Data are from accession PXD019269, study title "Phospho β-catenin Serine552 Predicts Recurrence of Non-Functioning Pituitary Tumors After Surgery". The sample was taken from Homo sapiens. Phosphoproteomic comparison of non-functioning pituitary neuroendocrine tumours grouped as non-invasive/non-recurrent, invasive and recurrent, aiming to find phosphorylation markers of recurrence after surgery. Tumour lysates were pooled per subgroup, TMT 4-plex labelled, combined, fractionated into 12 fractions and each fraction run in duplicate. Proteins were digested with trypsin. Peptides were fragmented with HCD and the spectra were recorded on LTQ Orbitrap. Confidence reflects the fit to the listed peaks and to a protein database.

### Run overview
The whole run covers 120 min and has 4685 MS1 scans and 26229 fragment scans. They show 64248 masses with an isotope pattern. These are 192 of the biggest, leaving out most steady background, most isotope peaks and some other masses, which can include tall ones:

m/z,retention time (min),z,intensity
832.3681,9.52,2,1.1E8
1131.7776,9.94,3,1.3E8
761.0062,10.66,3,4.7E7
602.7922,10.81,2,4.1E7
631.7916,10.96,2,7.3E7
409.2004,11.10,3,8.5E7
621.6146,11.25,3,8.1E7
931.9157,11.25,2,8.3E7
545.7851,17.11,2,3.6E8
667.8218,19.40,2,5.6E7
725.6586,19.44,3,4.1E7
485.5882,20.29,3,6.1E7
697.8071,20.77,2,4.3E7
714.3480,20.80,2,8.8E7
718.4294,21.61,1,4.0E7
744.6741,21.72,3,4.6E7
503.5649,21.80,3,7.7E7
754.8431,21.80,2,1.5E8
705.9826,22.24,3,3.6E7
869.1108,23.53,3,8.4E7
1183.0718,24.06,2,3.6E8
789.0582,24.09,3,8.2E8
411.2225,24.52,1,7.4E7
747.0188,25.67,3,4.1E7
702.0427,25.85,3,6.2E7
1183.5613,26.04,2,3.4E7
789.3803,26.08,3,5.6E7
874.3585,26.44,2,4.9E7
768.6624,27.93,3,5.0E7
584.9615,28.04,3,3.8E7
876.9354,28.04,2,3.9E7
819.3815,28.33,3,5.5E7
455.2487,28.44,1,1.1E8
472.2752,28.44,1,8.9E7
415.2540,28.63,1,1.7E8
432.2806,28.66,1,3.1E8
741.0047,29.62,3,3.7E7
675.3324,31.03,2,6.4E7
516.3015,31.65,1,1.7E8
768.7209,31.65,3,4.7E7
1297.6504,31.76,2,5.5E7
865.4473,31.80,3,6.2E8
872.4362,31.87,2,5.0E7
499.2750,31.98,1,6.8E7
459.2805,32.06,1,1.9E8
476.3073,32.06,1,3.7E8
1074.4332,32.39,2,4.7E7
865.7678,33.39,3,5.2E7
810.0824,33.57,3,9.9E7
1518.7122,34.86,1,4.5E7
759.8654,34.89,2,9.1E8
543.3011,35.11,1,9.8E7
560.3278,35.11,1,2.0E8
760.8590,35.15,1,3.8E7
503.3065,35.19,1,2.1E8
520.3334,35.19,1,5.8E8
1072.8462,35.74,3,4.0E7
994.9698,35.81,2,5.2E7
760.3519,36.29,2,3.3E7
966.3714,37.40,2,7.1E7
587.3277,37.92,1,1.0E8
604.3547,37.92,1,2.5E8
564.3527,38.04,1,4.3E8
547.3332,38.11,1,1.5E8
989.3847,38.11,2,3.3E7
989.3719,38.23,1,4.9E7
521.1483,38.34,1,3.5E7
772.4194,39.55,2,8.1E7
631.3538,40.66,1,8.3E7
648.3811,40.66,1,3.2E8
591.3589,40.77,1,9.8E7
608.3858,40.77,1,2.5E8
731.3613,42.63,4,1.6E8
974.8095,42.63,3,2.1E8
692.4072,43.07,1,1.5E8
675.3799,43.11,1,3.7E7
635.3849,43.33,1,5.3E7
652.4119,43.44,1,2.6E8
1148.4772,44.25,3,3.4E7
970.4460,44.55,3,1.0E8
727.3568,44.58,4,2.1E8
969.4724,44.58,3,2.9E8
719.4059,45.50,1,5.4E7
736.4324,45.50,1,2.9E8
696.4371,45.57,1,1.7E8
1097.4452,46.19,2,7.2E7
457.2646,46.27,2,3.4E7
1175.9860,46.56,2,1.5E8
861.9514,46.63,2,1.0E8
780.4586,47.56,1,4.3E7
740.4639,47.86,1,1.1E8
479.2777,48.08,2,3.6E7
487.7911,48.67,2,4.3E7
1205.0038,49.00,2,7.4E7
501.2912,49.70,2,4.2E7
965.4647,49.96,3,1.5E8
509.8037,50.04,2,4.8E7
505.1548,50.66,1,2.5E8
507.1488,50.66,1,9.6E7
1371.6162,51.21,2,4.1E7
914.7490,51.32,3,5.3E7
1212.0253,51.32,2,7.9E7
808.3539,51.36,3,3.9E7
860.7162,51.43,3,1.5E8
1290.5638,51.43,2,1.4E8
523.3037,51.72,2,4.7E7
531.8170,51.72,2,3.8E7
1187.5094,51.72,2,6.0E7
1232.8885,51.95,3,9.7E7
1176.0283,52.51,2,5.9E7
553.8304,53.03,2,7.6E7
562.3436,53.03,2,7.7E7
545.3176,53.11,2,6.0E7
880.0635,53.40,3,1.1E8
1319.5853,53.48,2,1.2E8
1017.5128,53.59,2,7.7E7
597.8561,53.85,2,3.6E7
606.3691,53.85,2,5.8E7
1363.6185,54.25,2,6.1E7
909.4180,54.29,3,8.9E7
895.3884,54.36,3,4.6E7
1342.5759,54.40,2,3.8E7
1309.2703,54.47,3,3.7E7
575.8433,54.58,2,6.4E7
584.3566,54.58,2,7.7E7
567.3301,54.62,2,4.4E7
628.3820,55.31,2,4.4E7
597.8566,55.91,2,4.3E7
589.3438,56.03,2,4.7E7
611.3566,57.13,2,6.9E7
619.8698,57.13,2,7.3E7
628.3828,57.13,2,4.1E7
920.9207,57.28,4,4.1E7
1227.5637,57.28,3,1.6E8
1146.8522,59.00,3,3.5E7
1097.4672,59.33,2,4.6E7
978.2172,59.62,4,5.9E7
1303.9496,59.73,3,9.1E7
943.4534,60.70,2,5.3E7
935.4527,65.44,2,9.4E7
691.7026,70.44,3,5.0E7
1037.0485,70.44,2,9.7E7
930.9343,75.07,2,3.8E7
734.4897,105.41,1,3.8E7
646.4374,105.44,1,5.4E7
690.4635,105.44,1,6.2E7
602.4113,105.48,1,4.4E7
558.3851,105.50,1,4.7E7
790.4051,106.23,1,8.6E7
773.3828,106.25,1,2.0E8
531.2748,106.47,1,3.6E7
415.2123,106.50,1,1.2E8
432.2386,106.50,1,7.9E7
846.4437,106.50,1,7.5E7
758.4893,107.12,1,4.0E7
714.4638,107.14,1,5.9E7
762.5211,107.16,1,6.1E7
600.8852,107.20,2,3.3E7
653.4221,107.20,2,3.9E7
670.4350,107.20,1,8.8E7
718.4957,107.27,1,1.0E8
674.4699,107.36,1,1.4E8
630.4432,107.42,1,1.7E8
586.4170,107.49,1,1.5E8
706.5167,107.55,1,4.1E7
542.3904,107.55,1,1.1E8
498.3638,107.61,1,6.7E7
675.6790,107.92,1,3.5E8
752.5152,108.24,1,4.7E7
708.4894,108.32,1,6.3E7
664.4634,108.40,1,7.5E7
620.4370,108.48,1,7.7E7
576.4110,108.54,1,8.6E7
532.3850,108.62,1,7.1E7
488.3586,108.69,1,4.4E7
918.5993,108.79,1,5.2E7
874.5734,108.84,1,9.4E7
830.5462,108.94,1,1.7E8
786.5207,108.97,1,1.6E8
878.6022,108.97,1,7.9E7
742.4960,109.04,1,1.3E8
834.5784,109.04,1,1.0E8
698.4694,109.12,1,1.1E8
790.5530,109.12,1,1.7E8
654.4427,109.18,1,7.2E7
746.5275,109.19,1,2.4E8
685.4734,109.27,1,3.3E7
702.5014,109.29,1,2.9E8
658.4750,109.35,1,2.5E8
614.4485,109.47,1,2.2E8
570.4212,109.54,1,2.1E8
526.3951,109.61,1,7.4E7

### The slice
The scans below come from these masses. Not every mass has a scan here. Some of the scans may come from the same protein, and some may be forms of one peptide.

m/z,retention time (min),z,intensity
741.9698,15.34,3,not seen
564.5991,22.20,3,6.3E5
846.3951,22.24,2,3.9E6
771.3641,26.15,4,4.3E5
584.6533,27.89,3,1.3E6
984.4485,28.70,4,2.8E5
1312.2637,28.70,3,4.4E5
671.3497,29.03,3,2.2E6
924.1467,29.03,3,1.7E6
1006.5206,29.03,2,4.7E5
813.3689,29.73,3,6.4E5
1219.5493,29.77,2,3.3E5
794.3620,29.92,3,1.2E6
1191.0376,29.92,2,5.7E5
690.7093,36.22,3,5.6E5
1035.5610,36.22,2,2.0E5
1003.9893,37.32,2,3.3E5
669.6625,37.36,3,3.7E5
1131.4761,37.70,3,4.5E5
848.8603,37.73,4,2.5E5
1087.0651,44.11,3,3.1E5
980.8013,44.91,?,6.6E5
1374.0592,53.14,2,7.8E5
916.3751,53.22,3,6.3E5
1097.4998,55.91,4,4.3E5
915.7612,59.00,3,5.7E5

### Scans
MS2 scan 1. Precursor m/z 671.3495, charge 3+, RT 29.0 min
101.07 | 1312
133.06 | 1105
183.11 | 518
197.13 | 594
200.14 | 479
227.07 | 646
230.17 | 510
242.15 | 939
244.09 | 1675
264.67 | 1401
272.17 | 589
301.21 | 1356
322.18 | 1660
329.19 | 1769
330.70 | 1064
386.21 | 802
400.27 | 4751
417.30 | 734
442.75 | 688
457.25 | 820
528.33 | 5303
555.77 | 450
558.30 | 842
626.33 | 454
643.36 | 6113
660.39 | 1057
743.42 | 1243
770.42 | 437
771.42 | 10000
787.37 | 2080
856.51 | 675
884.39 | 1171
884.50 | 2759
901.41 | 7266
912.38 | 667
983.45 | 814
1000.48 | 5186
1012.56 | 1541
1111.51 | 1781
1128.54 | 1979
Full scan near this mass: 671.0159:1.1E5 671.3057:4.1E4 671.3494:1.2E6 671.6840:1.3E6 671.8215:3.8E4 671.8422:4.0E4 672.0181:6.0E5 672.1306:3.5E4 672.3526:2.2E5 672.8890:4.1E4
Labelled peaks: y2 = 272.17 | y3 = 329.19 | y4 = 457.25 | y5 = 558.30 | y7 = 787.37 | y8 = 901.41 | y9 = 1000.48 | y10 = 1128.54 | b1 = 301.21 | b2 = 400.27 | b3 = 528.33 | b4 = 643.36 | b5 = 771.42 | b6 = 884.50 | b7 = 1012.56 | y8-NH3 = 884.39 | y9-NH3 = 983.45 | y10-NH3 = 1111.51 | y10-H2O++ = 555.77 | b4-NH3 = 626.33 | a5 = 743.42 | a6 = 856.51 | QL internal = 242.15 | QD internal = 244.09 | Q immonium = 101.07 | cleaved tag = 230.17
Interpretation: [TMT6plex]-AVQDQLQVNDNTQGPR, 99%
Protein: Nesprin-3 (SYNE3, Q6ZMZ3)

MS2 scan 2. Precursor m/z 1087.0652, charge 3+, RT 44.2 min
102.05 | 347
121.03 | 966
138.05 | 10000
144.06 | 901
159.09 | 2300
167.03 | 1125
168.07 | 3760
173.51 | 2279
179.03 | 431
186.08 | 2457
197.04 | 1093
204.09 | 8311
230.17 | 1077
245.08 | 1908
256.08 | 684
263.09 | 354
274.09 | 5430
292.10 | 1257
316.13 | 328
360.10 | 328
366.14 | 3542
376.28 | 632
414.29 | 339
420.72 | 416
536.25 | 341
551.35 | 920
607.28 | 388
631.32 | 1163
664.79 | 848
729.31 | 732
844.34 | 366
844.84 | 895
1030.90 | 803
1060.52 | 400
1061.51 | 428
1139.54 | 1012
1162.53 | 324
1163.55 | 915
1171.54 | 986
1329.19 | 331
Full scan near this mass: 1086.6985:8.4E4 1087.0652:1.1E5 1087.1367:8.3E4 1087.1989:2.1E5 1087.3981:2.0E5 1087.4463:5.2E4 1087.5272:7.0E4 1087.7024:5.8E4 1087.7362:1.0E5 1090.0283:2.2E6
Labelled peaks: y2 = 263.09 | b2 = 414.29 | b3 = 551.35 | b6++ = 420.72 | b9++ = 607.28 | b10++ = 664.79 | b11++ = 729.31 | b13++ = 844.34 | b16++ = 1030.90 | y2-H2O = 245.08 | E immonium = 102.05 | W immonium = 159.09 | cleaved tag = 230.17
Interpretation: [TMT6plex]-AIHSSDEDEDEDDEEDFEDDDEWED, 90%
Protein: Actin nucleation-promoting factor WASL (WASL, O00401)

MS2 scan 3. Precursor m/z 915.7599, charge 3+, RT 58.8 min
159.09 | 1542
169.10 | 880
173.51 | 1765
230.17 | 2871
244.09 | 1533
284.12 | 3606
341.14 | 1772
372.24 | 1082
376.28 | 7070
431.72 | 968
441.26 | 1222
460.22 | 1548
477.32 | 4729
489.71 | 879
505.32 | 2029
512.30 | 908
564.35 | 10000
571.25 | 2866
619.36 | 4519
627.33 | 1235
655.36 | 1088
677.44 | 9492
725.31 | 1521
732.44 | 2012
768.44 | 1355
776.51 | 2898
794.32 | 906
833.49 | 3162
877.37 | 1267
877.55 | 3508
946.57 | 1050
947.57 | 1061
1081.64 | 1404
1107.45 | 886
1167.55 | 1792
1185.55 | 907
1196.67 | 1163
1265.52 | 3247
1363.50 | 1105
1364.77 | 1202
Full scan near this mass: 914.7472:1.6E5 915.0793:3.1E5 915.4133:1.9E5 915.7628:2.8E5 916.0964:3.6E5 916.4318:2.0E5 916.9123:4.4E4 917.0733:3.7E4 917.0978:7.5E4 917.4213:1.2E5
Labelled peaks: y1 = 376.28 | y2 = 477.32 | y3 = 564.35 | y4 = 677.44 | y5 = 776.51 | y6 = 877.55 | y8 = 1081.64 | y9 = 1196.67 | y11 = 1364.77 | b2 = 372.24 | b5 = 725.31 | b3-H3PO4 = 441.26 | b4-H3PO4 = 512.30 | b5-H3PO4 = 627.33 | b6-H3PO4 = 794.32 | b11-H2O = 1363.50 | PA internal = 169.10 | ADG internal = 244.09 | PAD internal = 284.12 | PADG internal = 341.14 | cleaved tag = 230.17
Interpretation: [TMT6plex]-AAS[Phospho]ADS[Phospho]TTEGTPADGFTVLSTK[TMT6plex], 75% or [TMT6plex]-AAS[Phospho]ADST[Phospho]TEGTPADGFTVLSTK[TMT6plex], 10% or [TMT6plex]-AAS[Phospho]ADSTT[Phospho]EGTPADGFTVLSTK[TMT6plex], 10% or [TMT6plex]-AAS[Phospho]ADSTTEGT[Phospho]PADGFTVLSTK[TMT6plex], 5%
Protein: Core histone macro-H2A.1 (MACROH2A1, O75367)

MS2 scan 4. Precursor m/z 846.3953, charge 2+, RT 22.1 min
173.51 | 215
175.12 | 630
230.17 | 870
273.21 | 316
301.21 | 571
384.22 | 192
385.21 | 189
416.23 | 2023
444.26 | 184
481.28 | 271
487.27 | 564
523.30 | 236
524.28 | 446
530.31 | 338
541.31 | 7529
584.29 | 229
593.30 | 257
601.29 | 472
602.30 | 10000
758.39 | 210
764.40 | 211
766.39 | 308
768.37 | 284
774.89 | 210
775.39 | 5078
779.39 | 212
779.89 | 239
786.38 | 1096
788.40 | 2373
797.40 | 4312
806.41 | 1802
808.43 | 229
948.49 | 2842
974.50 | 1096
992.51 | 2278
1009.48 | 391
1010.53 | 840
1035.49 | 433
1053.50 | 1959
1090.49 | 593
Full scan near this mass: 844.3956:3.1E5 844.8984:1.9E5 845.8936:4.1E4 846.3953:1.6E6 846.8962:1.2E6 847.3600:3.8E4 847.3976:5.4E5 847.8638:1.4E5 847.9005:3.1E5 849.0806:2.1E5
Labelled peaks: y1 = 175.12 | y4 = 444.26 | y5 = 541.31 | y10 = 1090.49 | b1 = 301.21 | b2 = 416.23 | b3 = 487.27 | b4 = 602.30 | b6 = 786.38 | y5-H2O = 523.30 | y5-NH3 = 524.28 | y8-H3PO4 = 808.43 | y10-H3PO4 = 992.51 | b4-H2O = 584.29 | b6-H2O = 768.37 | b9-H3PO4 = 1053.50 | a1 = 273.21 | a6 = 758.39 | precursor-H3PO4++ = 797.40 | cleaved tag = 230.17
Interpretation: [TMT6plex]-ADADPSPTS[Phospho]PPTAR, 95%
Protein: Uridine-cytidine kinase-like 1 (UCKL1, Q9NWZ5)

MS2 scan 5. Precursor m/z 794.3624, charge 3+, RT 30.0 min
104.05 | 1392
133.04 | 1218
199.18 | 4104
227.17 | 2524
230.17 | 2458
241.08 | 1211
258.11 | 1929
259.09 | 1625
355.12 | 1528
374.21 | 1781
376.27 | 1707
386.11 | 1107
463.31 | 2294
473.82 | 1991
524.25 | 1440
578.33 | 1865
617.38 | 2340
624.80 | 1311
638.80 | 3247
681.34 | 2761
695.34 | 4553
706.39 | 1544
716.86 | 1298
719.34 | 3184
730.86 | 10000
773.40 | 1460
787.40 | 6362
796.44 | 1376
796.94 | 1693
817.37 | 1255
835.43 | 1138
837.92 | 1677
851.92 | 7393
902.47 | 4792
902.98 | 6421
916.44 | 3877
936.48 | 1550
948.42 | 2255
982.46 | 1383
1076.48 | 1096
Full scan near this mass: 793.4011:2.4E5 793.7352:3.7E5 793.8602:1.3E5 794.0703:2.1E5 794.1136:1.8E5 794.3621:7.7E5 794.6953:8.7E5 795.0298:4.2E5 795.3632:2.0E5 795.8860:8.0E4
Labelled peaks: b5 = 719.34 | b8++ = 524.25 | b10++ = 638.80 | b11++ = 695.34 | b12++ = 730.86 | b13++ = 787.40 | b14++ = 851.92 | b15++ = 916.44 | y2-H2O = 258.11 | y2-NH3 = 259.09 | C(cam) immonium = 133.04 | cleaved tag = 230.17
Interpretation: [TMT6plex]-GSETDGRDQTIALEEC[Carbamidomethyl]NQE, 90%
Protein: Immunoglobulin superfamily member 1 (IGSF1, Q8N6C5)

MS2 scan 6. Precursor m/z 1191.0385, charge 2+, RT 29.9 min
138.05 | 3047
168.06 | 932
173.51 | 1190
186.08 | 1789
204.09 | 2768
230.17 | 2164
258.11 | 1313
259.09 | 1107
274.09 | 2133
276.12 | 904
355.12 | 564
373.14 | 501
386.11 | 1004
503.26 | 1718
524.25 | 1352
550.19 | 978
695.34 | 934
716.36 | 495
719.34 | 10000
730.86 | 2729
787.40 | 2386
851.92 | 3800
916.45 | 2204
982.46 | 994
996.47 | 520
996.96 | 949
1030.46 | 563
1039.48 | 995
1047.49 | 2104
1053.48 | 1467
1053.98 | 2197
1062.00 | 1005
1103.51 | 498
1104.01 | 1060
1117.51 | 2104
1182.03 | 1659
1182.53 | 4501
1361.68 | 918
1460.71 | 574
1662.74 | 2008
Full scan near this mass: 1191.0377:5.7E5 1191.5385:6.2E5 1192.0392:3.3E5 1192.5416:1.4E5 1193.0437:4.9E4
Same neutral mass as scan 5, in a different charge state and at about the same time. Shared peaks include scan 5's b5, b11++, b12++, b13++, b14++ and b15++.
Labelled peaks: y2 = 276.12 | y4 = 550.19 | y14 = 1662.74 | b3 = 503.26 | b5 = 719.34 | b8 = 1047.49 | b11++ = 695.34 | b12 = 1460.71 | b12++ = 730.86 | b13++ = 787.40 | b14++ = 851.92 | b15++ = 916.45 | b16++ = 996.47 | b17++ = 1053.48 | b18++ = 1117.51 | y2-H2O = 258.11 | y2-NH3 = 259.09 | y3-NH3 = 373.14 | b8-NH3 = 1030.46 | precursor-H2O++ = 1182.03 | precursor-NH3++ = 1182.53 | cleaved tag = 230.17 | b16++ isotope = 996.96 | b17++ isotope = 1053.98
Interpretation: [TMT6plex]-GSETDGRDQTIALEEC[Carbamidomethyl]NQE, 99%
Protein: Immunoglobulin superfamily member 1 (IGSF1, Q8N6C5)

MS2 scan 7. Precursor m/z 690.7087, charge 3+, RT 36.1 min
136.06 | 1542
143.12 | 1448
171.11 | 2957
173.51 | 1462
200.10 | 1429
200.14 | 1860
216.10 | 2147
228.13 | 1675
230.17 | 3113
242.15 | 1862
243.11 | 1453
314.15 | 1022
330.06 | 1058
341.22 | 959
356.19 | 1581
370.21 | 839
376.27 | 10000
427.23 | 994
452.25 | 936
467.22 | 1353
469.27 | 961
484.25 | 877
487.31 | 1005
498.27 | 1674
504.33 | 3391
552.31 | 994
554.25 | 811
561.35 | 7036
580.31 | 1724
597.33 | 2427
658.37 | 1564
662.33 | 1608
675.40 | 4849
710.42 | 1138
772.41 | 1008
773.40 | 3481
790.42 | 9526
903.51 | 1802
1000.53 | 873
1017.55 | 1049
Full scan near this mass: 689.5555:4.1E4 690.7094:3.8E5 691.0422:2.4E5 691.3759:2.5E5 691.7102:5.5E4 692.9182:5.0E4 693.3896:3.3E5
Labelled peaks: y1 = 376.27 | y2 = 504.33 | y3 = 561.35 | y4 = 675.40 | y5 = 790.42 | y6 = 903.51 | y7 = 1017.55 | b2 = 171.11 | b3 = 242.15 | b4 = 370.21 | b5 = 484.25 | b6 = 597.33 | b7 = 710.42 | y2-NH3 = 487.31 | y4-NH3 = 658.37 | y5-H2O = 772.41 | y5-NH3 = 773.40 | y7-NH3 = 1000.53 | b5-NH3 = 467.22 | b6-NH3 = 580.31 | a2 = 143.12 | AQ internal = 200.10 | NL-CO internal = 200.14 | NT internal = 216.10 | NL internal = 228.13 | QN internal = 243.11 | AQN internal = 314.15 | NLI internal = 341.22 | QNL internal = 356.19 | AQNL internal = 427.23 | QNLI internal = 469.27 | cleaved tag = 230.17
Interpretation: VAAQNLIQNTNIDNGQK[TMT6plex], 99%
Protein: Mediator of RNA polymerase II transcription subunit 29 (MED29, Q9NX70)

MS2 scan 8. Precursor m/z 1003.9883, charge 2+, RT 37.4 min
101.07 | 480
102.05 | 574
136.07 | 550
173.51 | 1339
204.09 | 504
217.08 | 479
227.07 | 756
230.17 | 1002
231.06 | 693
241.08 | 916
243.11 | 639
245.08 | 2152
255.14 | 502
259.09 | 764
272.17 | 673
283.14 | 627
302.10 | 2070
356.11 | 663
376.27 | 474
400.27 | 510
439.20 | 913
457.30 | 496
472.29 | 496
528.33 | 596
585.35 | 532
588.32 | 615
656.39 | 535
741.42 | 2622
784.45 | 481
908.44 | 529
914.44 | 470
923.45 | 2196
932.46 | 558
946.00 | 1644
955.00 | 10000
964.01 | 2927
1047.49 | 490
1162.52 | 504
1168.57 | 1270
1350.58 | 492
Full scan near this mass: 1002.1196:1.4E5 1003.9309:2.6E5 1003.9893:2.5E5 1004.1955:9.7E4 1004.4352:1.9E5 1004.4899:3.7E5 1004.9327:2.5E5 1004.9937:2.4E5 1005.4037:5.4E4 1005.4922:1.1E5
Labelled peaks: y2 = 272.17 | y4 = 472.29 | y7 = 741.42 | b2 = 400.27 | b3 = 457.30 | b4 = 528.33 | b5 = 585.35 | b6 = 656.39 | b8 = 784.45 | y2-NH3 = 255.14 | b12-H3PO4 = 1168.57 | precursor-H3PO4++ = 955.00 | EE-H2O internal = 241.08 | EE internal = 259.09 | E immonium = 102.05 | cleaved tag = 230.17
Interpretation: [TMT6plex]-GLGAGAGAGEES[Phospho]PATSLPR, 99%
Protein: Membrane-associated progesterone receptor component 2 (PGRMC2, O15173)

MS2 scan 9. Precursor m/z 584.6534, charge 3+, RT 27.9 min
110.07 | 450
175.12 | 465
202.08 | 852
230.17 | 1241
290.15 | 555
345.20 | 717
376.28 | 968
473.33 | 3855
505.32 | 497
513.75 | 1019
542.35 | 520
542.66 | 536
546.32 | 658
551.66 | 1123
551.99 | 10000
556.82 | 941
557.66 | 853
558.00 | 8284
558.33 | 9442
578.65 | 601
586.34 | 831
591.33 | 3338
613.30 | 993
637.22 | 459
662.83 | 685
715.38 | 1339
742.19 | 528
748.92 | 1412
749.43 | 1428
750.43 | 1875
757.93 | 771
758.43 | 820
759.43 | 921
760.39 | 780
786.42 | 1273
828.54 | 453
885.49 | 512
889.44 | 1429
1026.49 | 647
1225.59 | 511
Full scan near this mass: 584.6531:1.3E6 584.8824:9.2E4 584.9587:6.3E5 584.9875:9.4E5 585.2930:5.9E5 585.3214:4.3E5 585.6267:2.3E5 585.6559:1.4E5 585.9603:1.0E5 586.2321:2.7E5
Labelled peaks: y1 = 376.28 | y2 = 473.33 | b1 = 345.20 | b4 = 586.34 | b5 = 715.38 | b6 = 786.42 | b7 = 885.49 | b9++ = 556.82 | y3-H3PO4 = 542.35 | b10-H3PO4++ = 591.33 | precursor-H3PO4+++ = 551.99 | precursor-H2O+++ = 578.65 | cleaved tag = 230.17
Interpretation: [TMT6plex]-DVAAEAVARS[Phospho]PK[TMT6plex], 99%
Protein: Protein O-mannosyl-transferase 2 (POMT2, Q9UKY4)

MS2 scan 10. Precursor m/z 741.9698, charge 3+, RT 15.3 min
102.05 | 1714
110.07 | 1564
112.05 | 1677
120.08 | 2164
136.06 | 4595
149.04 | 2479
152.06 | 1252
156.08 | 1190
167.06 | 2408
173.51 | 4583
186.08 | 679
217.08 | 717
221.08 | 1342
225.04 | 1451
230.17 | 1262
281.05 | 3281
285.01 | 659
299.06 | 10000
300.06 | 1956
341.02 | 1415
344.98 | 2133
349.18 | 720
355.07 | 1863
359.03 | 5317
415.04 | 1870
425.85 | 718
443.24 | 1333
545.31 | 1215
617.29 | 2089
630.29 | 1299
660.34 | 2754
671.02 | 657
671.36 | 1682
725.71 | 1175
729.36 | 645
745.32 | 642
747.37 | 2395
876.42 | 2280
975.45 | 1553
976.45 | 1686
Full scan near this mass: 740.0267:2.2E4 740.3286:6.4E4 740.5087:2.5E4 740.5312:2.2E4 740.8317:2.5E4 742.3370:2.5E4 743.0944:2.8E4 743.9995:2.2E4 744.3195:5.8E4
Labelled peaks: y3 = 349.18 | y6 = 630.29 | y7 = 745.32 | b3 = 545.31 | b4 = 660.34 | b5 = 747.37 | b6 = 876.42 | b5-H2O = 729.36 | E immonium = 102.05 | H immonium = 110.07 | cleaved tag = 230.17
Interpretation: [TMT6plex]-SLDDSEEDDDEDSGHSSR, 90%
Protein: Polycystin-2 (PKD2, Q13563)

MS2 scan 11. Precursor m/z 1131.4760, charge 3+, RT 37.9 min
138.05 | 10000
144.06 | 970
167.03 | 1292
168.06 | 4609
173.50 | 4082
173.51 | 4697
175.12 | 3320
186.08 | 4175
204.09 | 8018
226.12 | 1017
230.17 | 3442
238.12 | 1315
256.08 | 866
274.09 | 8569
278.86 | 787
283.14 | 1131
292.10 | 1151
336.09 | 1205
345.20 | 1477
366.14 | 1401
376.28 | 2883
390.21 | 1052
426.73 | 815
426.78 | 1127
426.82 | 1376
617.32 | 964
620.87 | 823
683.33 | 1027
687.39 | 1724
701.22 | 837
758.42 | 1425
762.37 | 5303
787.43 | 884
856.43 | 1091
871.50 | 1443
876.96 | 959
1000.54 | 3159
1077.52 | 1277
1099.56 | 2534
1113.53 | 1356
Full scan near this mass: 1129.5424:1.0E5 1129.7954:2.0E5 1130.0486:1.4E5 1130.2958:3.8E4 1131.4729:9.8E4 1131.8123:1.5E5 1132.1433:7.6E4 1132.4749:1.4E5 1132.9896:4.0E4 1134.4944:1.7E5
Labelled peaks: y1 = 175.12 | y3 = 390.21 | y7 = 762.37 | b1 = 345.20 | b4 = 687.39 | b5 = 758.42 | b6 = 871.50 | b7 = 1000.54 | y11-H3PO4 = 1113.53 | PAN internal = 283.14 | PGT[Phospho] internal = 336.09 | cleaved tag = 230.17
Interpretation: [TMT6plex]-DQTIALEEC[Carbamidomethyl]NQEGEPGT[Phospho]PANS[Phospho]PSSTSQR, 90%
Protein: Immunoglobulin superfamily member 1 (IGSF1, Q8N6C5)

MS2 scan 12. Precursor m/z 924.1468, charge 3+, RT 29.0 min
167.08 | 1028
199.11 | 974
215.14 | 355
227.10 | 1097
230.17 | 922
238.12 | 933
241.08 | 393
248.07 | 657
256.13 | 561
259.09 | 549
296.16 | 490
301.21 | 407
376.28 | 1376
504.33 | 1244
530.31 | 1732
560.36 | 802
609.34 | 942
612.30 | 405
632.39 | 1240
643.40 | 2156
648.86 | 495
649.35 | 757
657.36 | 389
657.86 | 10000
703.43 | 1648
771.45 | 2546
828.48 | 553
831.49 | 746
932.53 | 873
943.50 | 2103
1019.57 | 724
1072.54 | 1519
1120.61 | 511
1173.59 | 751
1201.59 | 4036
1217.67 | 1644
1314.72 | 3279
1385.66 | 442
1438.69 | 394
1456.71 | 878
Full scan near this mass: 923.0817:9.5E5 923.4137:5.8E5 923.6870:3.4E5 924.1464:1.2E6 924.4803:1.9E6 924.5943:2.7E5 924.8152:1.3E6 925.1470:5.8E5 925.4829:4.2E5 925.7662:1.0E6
Labelled peaks: y1 = 376.28 | y2 = 504.33 | y3 = 632.39 | y4 = 703.43 | y5 = 831.49 | y6 = 932.53 | y7 = 1019.57 | y8 = 1120.61 | y9 = 1217.67 | y9++ = 609.34 | y10 = 1314.72 | y10++ = 657.86 | b1 = 301.21 | b3 = 530.31 | b4 = 643.40 | b5 = 771.45 | b6 = 828.48 | b7 = 943.50 | b8 = 1072.54 | b9 = 1201.59 | b11 = 1385.66 | b12 = 1456.71 | y10-H2O++ = 648.86 | y10-NH3++ = 649.35 | b12-H2O = 1438.69 | a9 = 1173.59 | PT internal = 199.11 | EP internal = 227.10 | PSA-H2O internal = 238.12 | EE-H2O internal = 241.08 | PSA internal = 256.13 | EE internal = 259.09 | PPT internal = 296.16 | PPTSTQ internal = 612.30 | cleaved tag = 230.17
Interpretation: [TMT6plex]-ATQLQGDEEPSAPPTSTQAQQK[TMT6plex], 99%
Protein: Pre-mRNA-splicing factor ATP-dependent RNA helicase DHX16 (DHX16, O60231)

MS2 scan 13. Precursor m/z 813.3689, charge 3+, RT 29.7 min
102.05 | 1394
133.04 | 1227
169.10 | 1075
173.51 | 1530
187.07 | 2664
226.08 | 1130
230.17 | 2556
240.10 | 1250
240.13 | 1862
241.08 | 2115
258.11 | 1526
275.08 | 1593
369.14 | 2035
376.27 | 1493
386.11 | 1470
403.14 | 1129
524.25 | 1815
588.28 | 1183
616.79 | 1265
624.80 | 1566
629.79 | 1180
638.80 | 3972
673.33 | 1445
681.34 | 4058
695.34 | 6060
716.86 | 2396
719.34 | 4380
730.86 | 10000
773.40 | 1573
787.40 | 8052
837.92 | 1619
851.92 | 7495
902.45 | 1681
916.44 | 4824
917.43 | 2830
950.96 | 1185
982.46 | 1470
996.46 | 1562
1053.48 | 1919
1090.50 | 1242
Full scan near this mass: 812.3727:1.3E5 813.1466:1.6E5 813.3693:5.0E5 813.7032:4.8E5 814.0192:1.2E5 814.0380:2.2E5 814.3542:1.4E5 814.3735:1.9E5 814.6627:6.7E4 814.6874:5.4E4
Relative to scan 5, this peptide measures about 57.02 Da heavier. Shared peaks include scan 5's b5, b8++, b10++, b11++, b12++, b13++, b14++ and b15++.
Labelled peaks: b5 = 719.34 | b8++ = 524.25 | b9++ = 588.28 | b10++ = 638.80 | b11++ = 695.34 | b12++ = 730.86 | b13++ = 787.40 | b14++ = 851.92 | b15++ = 916.44 | b16++ = 996.46 | b17++ = 1053.48 | y2-H2O = 187.07 | b10-H2O++ = 629.79 | QE-H2O internal = 240.10 | QE internal = 258.11 | C[Carbamidomethyl]N internal = 275.08 | C[Carbamidomethyl]NQ internal = 403.14 | E immonium = 102.05 | C(cam) immonium = 133.04 | cleaved tag = 230.17
Interpretation: [TMT6plex]-GSETDGRDQTIALEEC[Carbamidomethyl]NQEG, 99%
Protein: Immunoglobulin superfamily member 1 (IGSF1, Q8N6C5)

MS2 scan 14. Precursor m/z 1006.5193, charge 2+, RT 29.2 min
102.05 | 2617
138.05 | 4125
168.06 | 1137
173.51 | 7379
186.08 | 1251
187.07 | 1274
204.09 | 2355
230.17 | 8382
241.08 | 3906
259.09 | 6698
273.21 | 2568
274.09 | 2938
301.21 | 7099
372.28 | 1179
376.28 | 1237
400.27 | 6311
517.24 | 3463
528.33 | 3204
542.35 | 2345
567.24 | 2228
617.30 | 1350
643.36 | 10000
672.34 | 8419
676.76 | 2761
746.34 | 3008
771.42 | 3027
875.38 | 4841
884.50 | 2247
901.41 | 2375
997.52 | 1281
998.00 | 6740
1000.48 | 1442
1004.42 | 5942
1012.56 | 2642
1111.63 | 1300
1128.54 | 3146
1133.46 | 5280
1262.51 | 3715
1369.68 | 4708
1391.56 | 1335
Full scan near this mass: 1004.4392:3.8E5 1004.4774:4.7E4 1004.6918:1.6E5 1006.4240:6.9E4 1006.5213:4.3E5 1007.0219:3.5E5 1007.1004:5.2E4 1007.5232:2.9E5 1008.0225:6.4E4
Same neutral mass as scan 1, at another charge and at about the same time. Shared peaks include scan 1's b3, b4, b5, b6, b7, y8, y9 and y10.
Labelled peaks: y6 = 672.34 | y8 = 901.41 | y9 = 1000.48 | y10 = 1128.54 | y12 = 1369.68 | b1 = 301.21 | b2 = 400.27 | b3 = 528.33 | b4 = 643.36 | b5 = 771.42 | b6 = 884.50 | b7 = 1012.56 | b8 = 1111.63 | a1 = 273.21 | a2 = 372.28 | precursor-H2O++ = 997.52 | precursor-NH3++ = 998.00 | cleaved tag = 230.17
Interpretation: [TMT6plex]-AVQDQLQVNDNTQGPR, 99%
Protein: Nesprin-3 (SYNE3, Q6ZMZ3)

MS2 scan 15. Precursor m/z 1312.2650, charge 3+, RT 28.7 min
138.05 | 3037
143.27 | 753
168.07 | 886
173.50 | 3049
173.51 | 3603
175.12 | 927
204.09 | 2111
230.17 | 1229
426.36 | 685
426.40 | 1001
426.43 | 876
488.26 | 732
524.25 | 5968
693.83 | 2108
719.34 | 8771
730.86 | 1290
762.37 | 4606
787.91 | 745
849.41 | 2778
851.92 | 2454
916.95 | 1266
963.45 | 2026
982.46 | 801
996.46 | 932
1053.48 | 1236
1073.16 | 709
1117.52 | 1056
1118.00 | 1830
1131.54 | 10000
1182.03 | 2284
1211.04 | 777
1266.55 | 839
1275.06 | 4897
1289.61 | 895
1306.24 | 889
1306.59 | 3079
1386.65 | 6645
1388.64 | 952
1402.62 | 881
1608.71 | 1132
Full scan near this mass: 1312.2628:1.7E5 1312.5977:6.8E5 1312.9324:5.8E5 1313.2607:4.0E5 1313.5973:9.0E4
Compared with scan 13, this peptide measures about 1496.69 Da heavier. Recurring here: scan 13's b5, b8++, b12++, b14++, b16++ and b17++.
Labelled peaks: y1 = 175.12 | y7 = 762.37 | y8 = 849.41 | y9 = 963.45 | y11 = 1131.54 | y13 = 1289.61 | y14 = 1386.65 | y14++ = 693.83 | y30++ = 1608.71 | b5 = 719.34 | b8++ = 524.25 | b12++ = 730.86 | b14++ = 851.92 | b16++ = 996.46 | b17++ = 1053.48 | b18++ = 1117.52 | b19++ = 1182.03 | b21++ = 1275.06 | b24++ = 1402.62 | b21-NH3++ = 1266.55 | precursor-H2O+++ = 1306.24 | precursor-NH3+++ = 1306.59 | cleaved tag = 230.17
Interpretation: [TMT6plex]-GSETDGRDQTIALEEC[Carbamidomethyl]NQEGEPGTPANSPSSTSQR, 90%
Protein: Immunoglobulin superfamily member 1 (IGSF1, Q8N6C5)

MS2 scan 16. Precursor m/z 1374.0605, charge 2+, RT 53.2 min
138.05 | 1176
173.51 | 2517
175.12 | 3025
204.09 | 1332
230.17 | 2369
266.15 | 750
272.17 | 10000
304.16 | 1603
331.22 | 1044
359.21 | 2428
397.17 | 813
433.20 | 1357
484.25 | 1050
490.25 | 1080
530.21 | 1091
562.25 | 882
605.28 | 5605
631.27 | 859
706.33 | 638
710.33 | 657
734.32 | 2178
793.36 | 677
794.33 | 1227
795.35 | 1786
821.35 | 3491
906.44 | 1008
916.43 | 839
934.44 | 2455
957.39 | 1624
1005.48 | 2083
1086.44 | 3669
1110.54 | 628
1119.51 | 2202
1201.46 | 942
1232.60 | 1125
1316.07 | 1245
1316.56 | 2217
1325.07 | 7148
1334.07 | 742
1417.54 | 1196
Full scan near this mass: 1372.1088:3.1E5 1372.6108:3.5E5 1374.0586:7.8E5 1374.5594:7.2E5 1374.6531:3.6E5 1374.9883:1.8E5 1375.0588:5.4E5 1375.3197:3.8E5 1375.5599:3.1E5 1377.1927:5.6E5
Labelled peaks: y1 = 175.12 | y2 = 304.16 | y3 = 433.20 | y4 = 562.25 | b1 = 359.21 | b2 = 490.25 | b3 = 605.28 | b4 = 734.32 | b5 = 821.35 | b6 = 934.44 | b7 = 1005.48 | b8 = 1119.51 | b9 = 1232.60 | y5-H3PO4 = 631.27 | y6-H3PO4 = 794.33 | y7-H3PO4 = 957.39 | y8-H3PO4 = 1086.44 | y9-H3PO4 = 1201.46 | y11-H3PO4 = 1417.54 | b6-H2O = 916.43 | a1 = 331.22 | a4 = 706.33 | a5 = 793.36 | a6 = 906.44 | precursor-H3PO4++ = 1325.07 | cleaved tag = 230.17
Interpretation: [TMT6plex]-EMDESLANLSEDEYYS[Phospho]EEER, 99%
Protein: Lysine-specific histone demethylase 1A (KDM1A, O60341)

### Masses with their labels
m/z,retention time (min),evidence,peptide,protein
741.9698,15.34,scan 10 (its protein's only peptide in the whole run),[TMT6plex]-SLDDSEEDDDEDSGHSSR,PKD2 (rests on one peptide)
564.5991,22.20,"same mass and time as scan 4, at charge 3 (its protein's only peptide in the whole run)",[TMT6plex]-ADADPSPTS[Phospho]PPTAR,UCKL1 (rests on one peptide)
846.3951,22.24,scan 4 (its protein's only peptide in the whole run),[TMT6plex]-ADADPSPTS[Phospho]PPTAR,UCKL1 (rests on one peptide)
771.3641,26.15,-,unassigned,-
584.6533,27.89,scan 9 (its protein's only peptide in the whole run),[TMT6plex]-DVAAEAVARS[Phospho]PK[TMT6plex],POMT2 (rests on one peptide)
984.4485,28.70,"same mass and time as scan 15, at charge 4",[TMT6plex]-GSETDGRDQTIALEEC[Carbamidomethyl]NQEGEPGTPANSPSSTSQR,IGSF1
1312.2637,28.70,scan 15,[TMT6plex]-GSETDGRDQTIALEEC[Carbamidomethyl]NQEGEPGTPANSPSSTSQR,IGSF1
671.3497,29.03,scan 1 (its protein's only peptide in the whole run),[TMT6plex]-AVQDQLQVNDNTQGPR,SYNE3 (rests on one peptide)
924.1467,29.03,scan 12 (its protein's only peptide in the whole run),[TMT6plex]-ATQLQGDEEPSAPPTSTQAQQK[TMT6plex],DHX16 (rests on one peptide)
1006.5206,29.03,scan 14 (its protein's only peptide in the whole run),[TMT6plex]-AVQDQLQVNDNTQGPR,SYNE3 (rests on one peptide)
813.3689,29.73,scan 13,[TMT6plex]-GSETDGRDQTIALEEC[Carbamidomethyl]NQEG,IGSF1
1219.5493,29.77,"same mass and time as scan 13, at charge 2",[TMT6plex]-GSETDGRDQTIALEEC[Carbamidomethyl]NQEG,IGSF1
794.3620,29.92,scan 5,[TMT6plex]-GSETDGRDQTIALEEC[Carbamidomethyl]NQE,IGSF1
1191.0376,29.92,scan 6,[TMT6plex]-GSETDGRDQTIALEEC[Carbamidomethyl]NQE,IGSF1
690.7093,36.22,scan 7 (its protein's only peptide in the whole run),VAAQNLIQNTNIDNGQK[TMT6plex],MED29 (rests on one peptide)
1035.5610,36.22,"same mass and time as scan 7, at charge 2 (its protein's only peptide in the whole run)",VAAQNLIQNTNIDNGQK[TMT6plex],MED29 (rests on one peptide)
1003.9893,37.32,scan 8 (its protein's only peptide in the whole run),[TMT6plex]-GLGAGAGAGEES[Phospho]PATSLPR,PGRMC2 (rests on one peptide)
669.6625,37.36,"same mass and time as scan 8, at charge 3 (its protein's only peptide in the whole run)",[TMT6plex]-GLGAGAGAGEES[Phospho]PATSLPR,PGRMC2 (rests on one peptide)
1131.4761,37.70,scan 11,[TMT6plex]-DQTIALEEC[Carbamidomethyl]NQEGEPGT[Phospho]PANS[Phospho]PSSTSQR,IGSF1
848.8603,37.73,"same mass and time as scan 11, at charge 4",[TMT6plex]-DQTIALEEC[Carbamidomethyl]NQEGEPGT[Phospho]PANS[Phospho]PSSTSQR,IGSF1
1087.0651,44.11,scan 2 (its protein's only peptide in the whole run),[TMT6plex]-AIHSSDEDEDEDDEEDFEDDDEWED,WASL (rests on one peptide)
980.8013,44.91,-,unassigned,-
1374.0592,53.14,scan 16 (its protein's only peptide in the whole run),[TMT6plex]-EMDESLANLSEDEYYS[Phospho]EEER,KDM1A (rests on one peptide)
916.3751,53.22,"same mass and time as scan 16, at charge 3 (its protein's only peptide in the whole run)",[TMT6plex]-EMDESLANLSEDEYYS[Phospho]EEER,KDM1A (rests on one peptide)
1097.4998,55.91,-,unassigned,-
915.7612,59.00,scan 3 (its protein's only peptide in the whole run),[TMT6plex]-AAS[Phospho]ADS[Phospho]TTEGTPADGFTVLSTK[TMT6plex] (site uncertain),MACROH2A1 (rests on one peptide)

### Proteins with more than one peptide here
- Scans 5, 6, 11, 13 and 15: 4 peptides of Immunoglobulin superfamily member 1 (IGSF1, Q8N6C5). These scans cover residues 1293-1327 of its 1336 residues.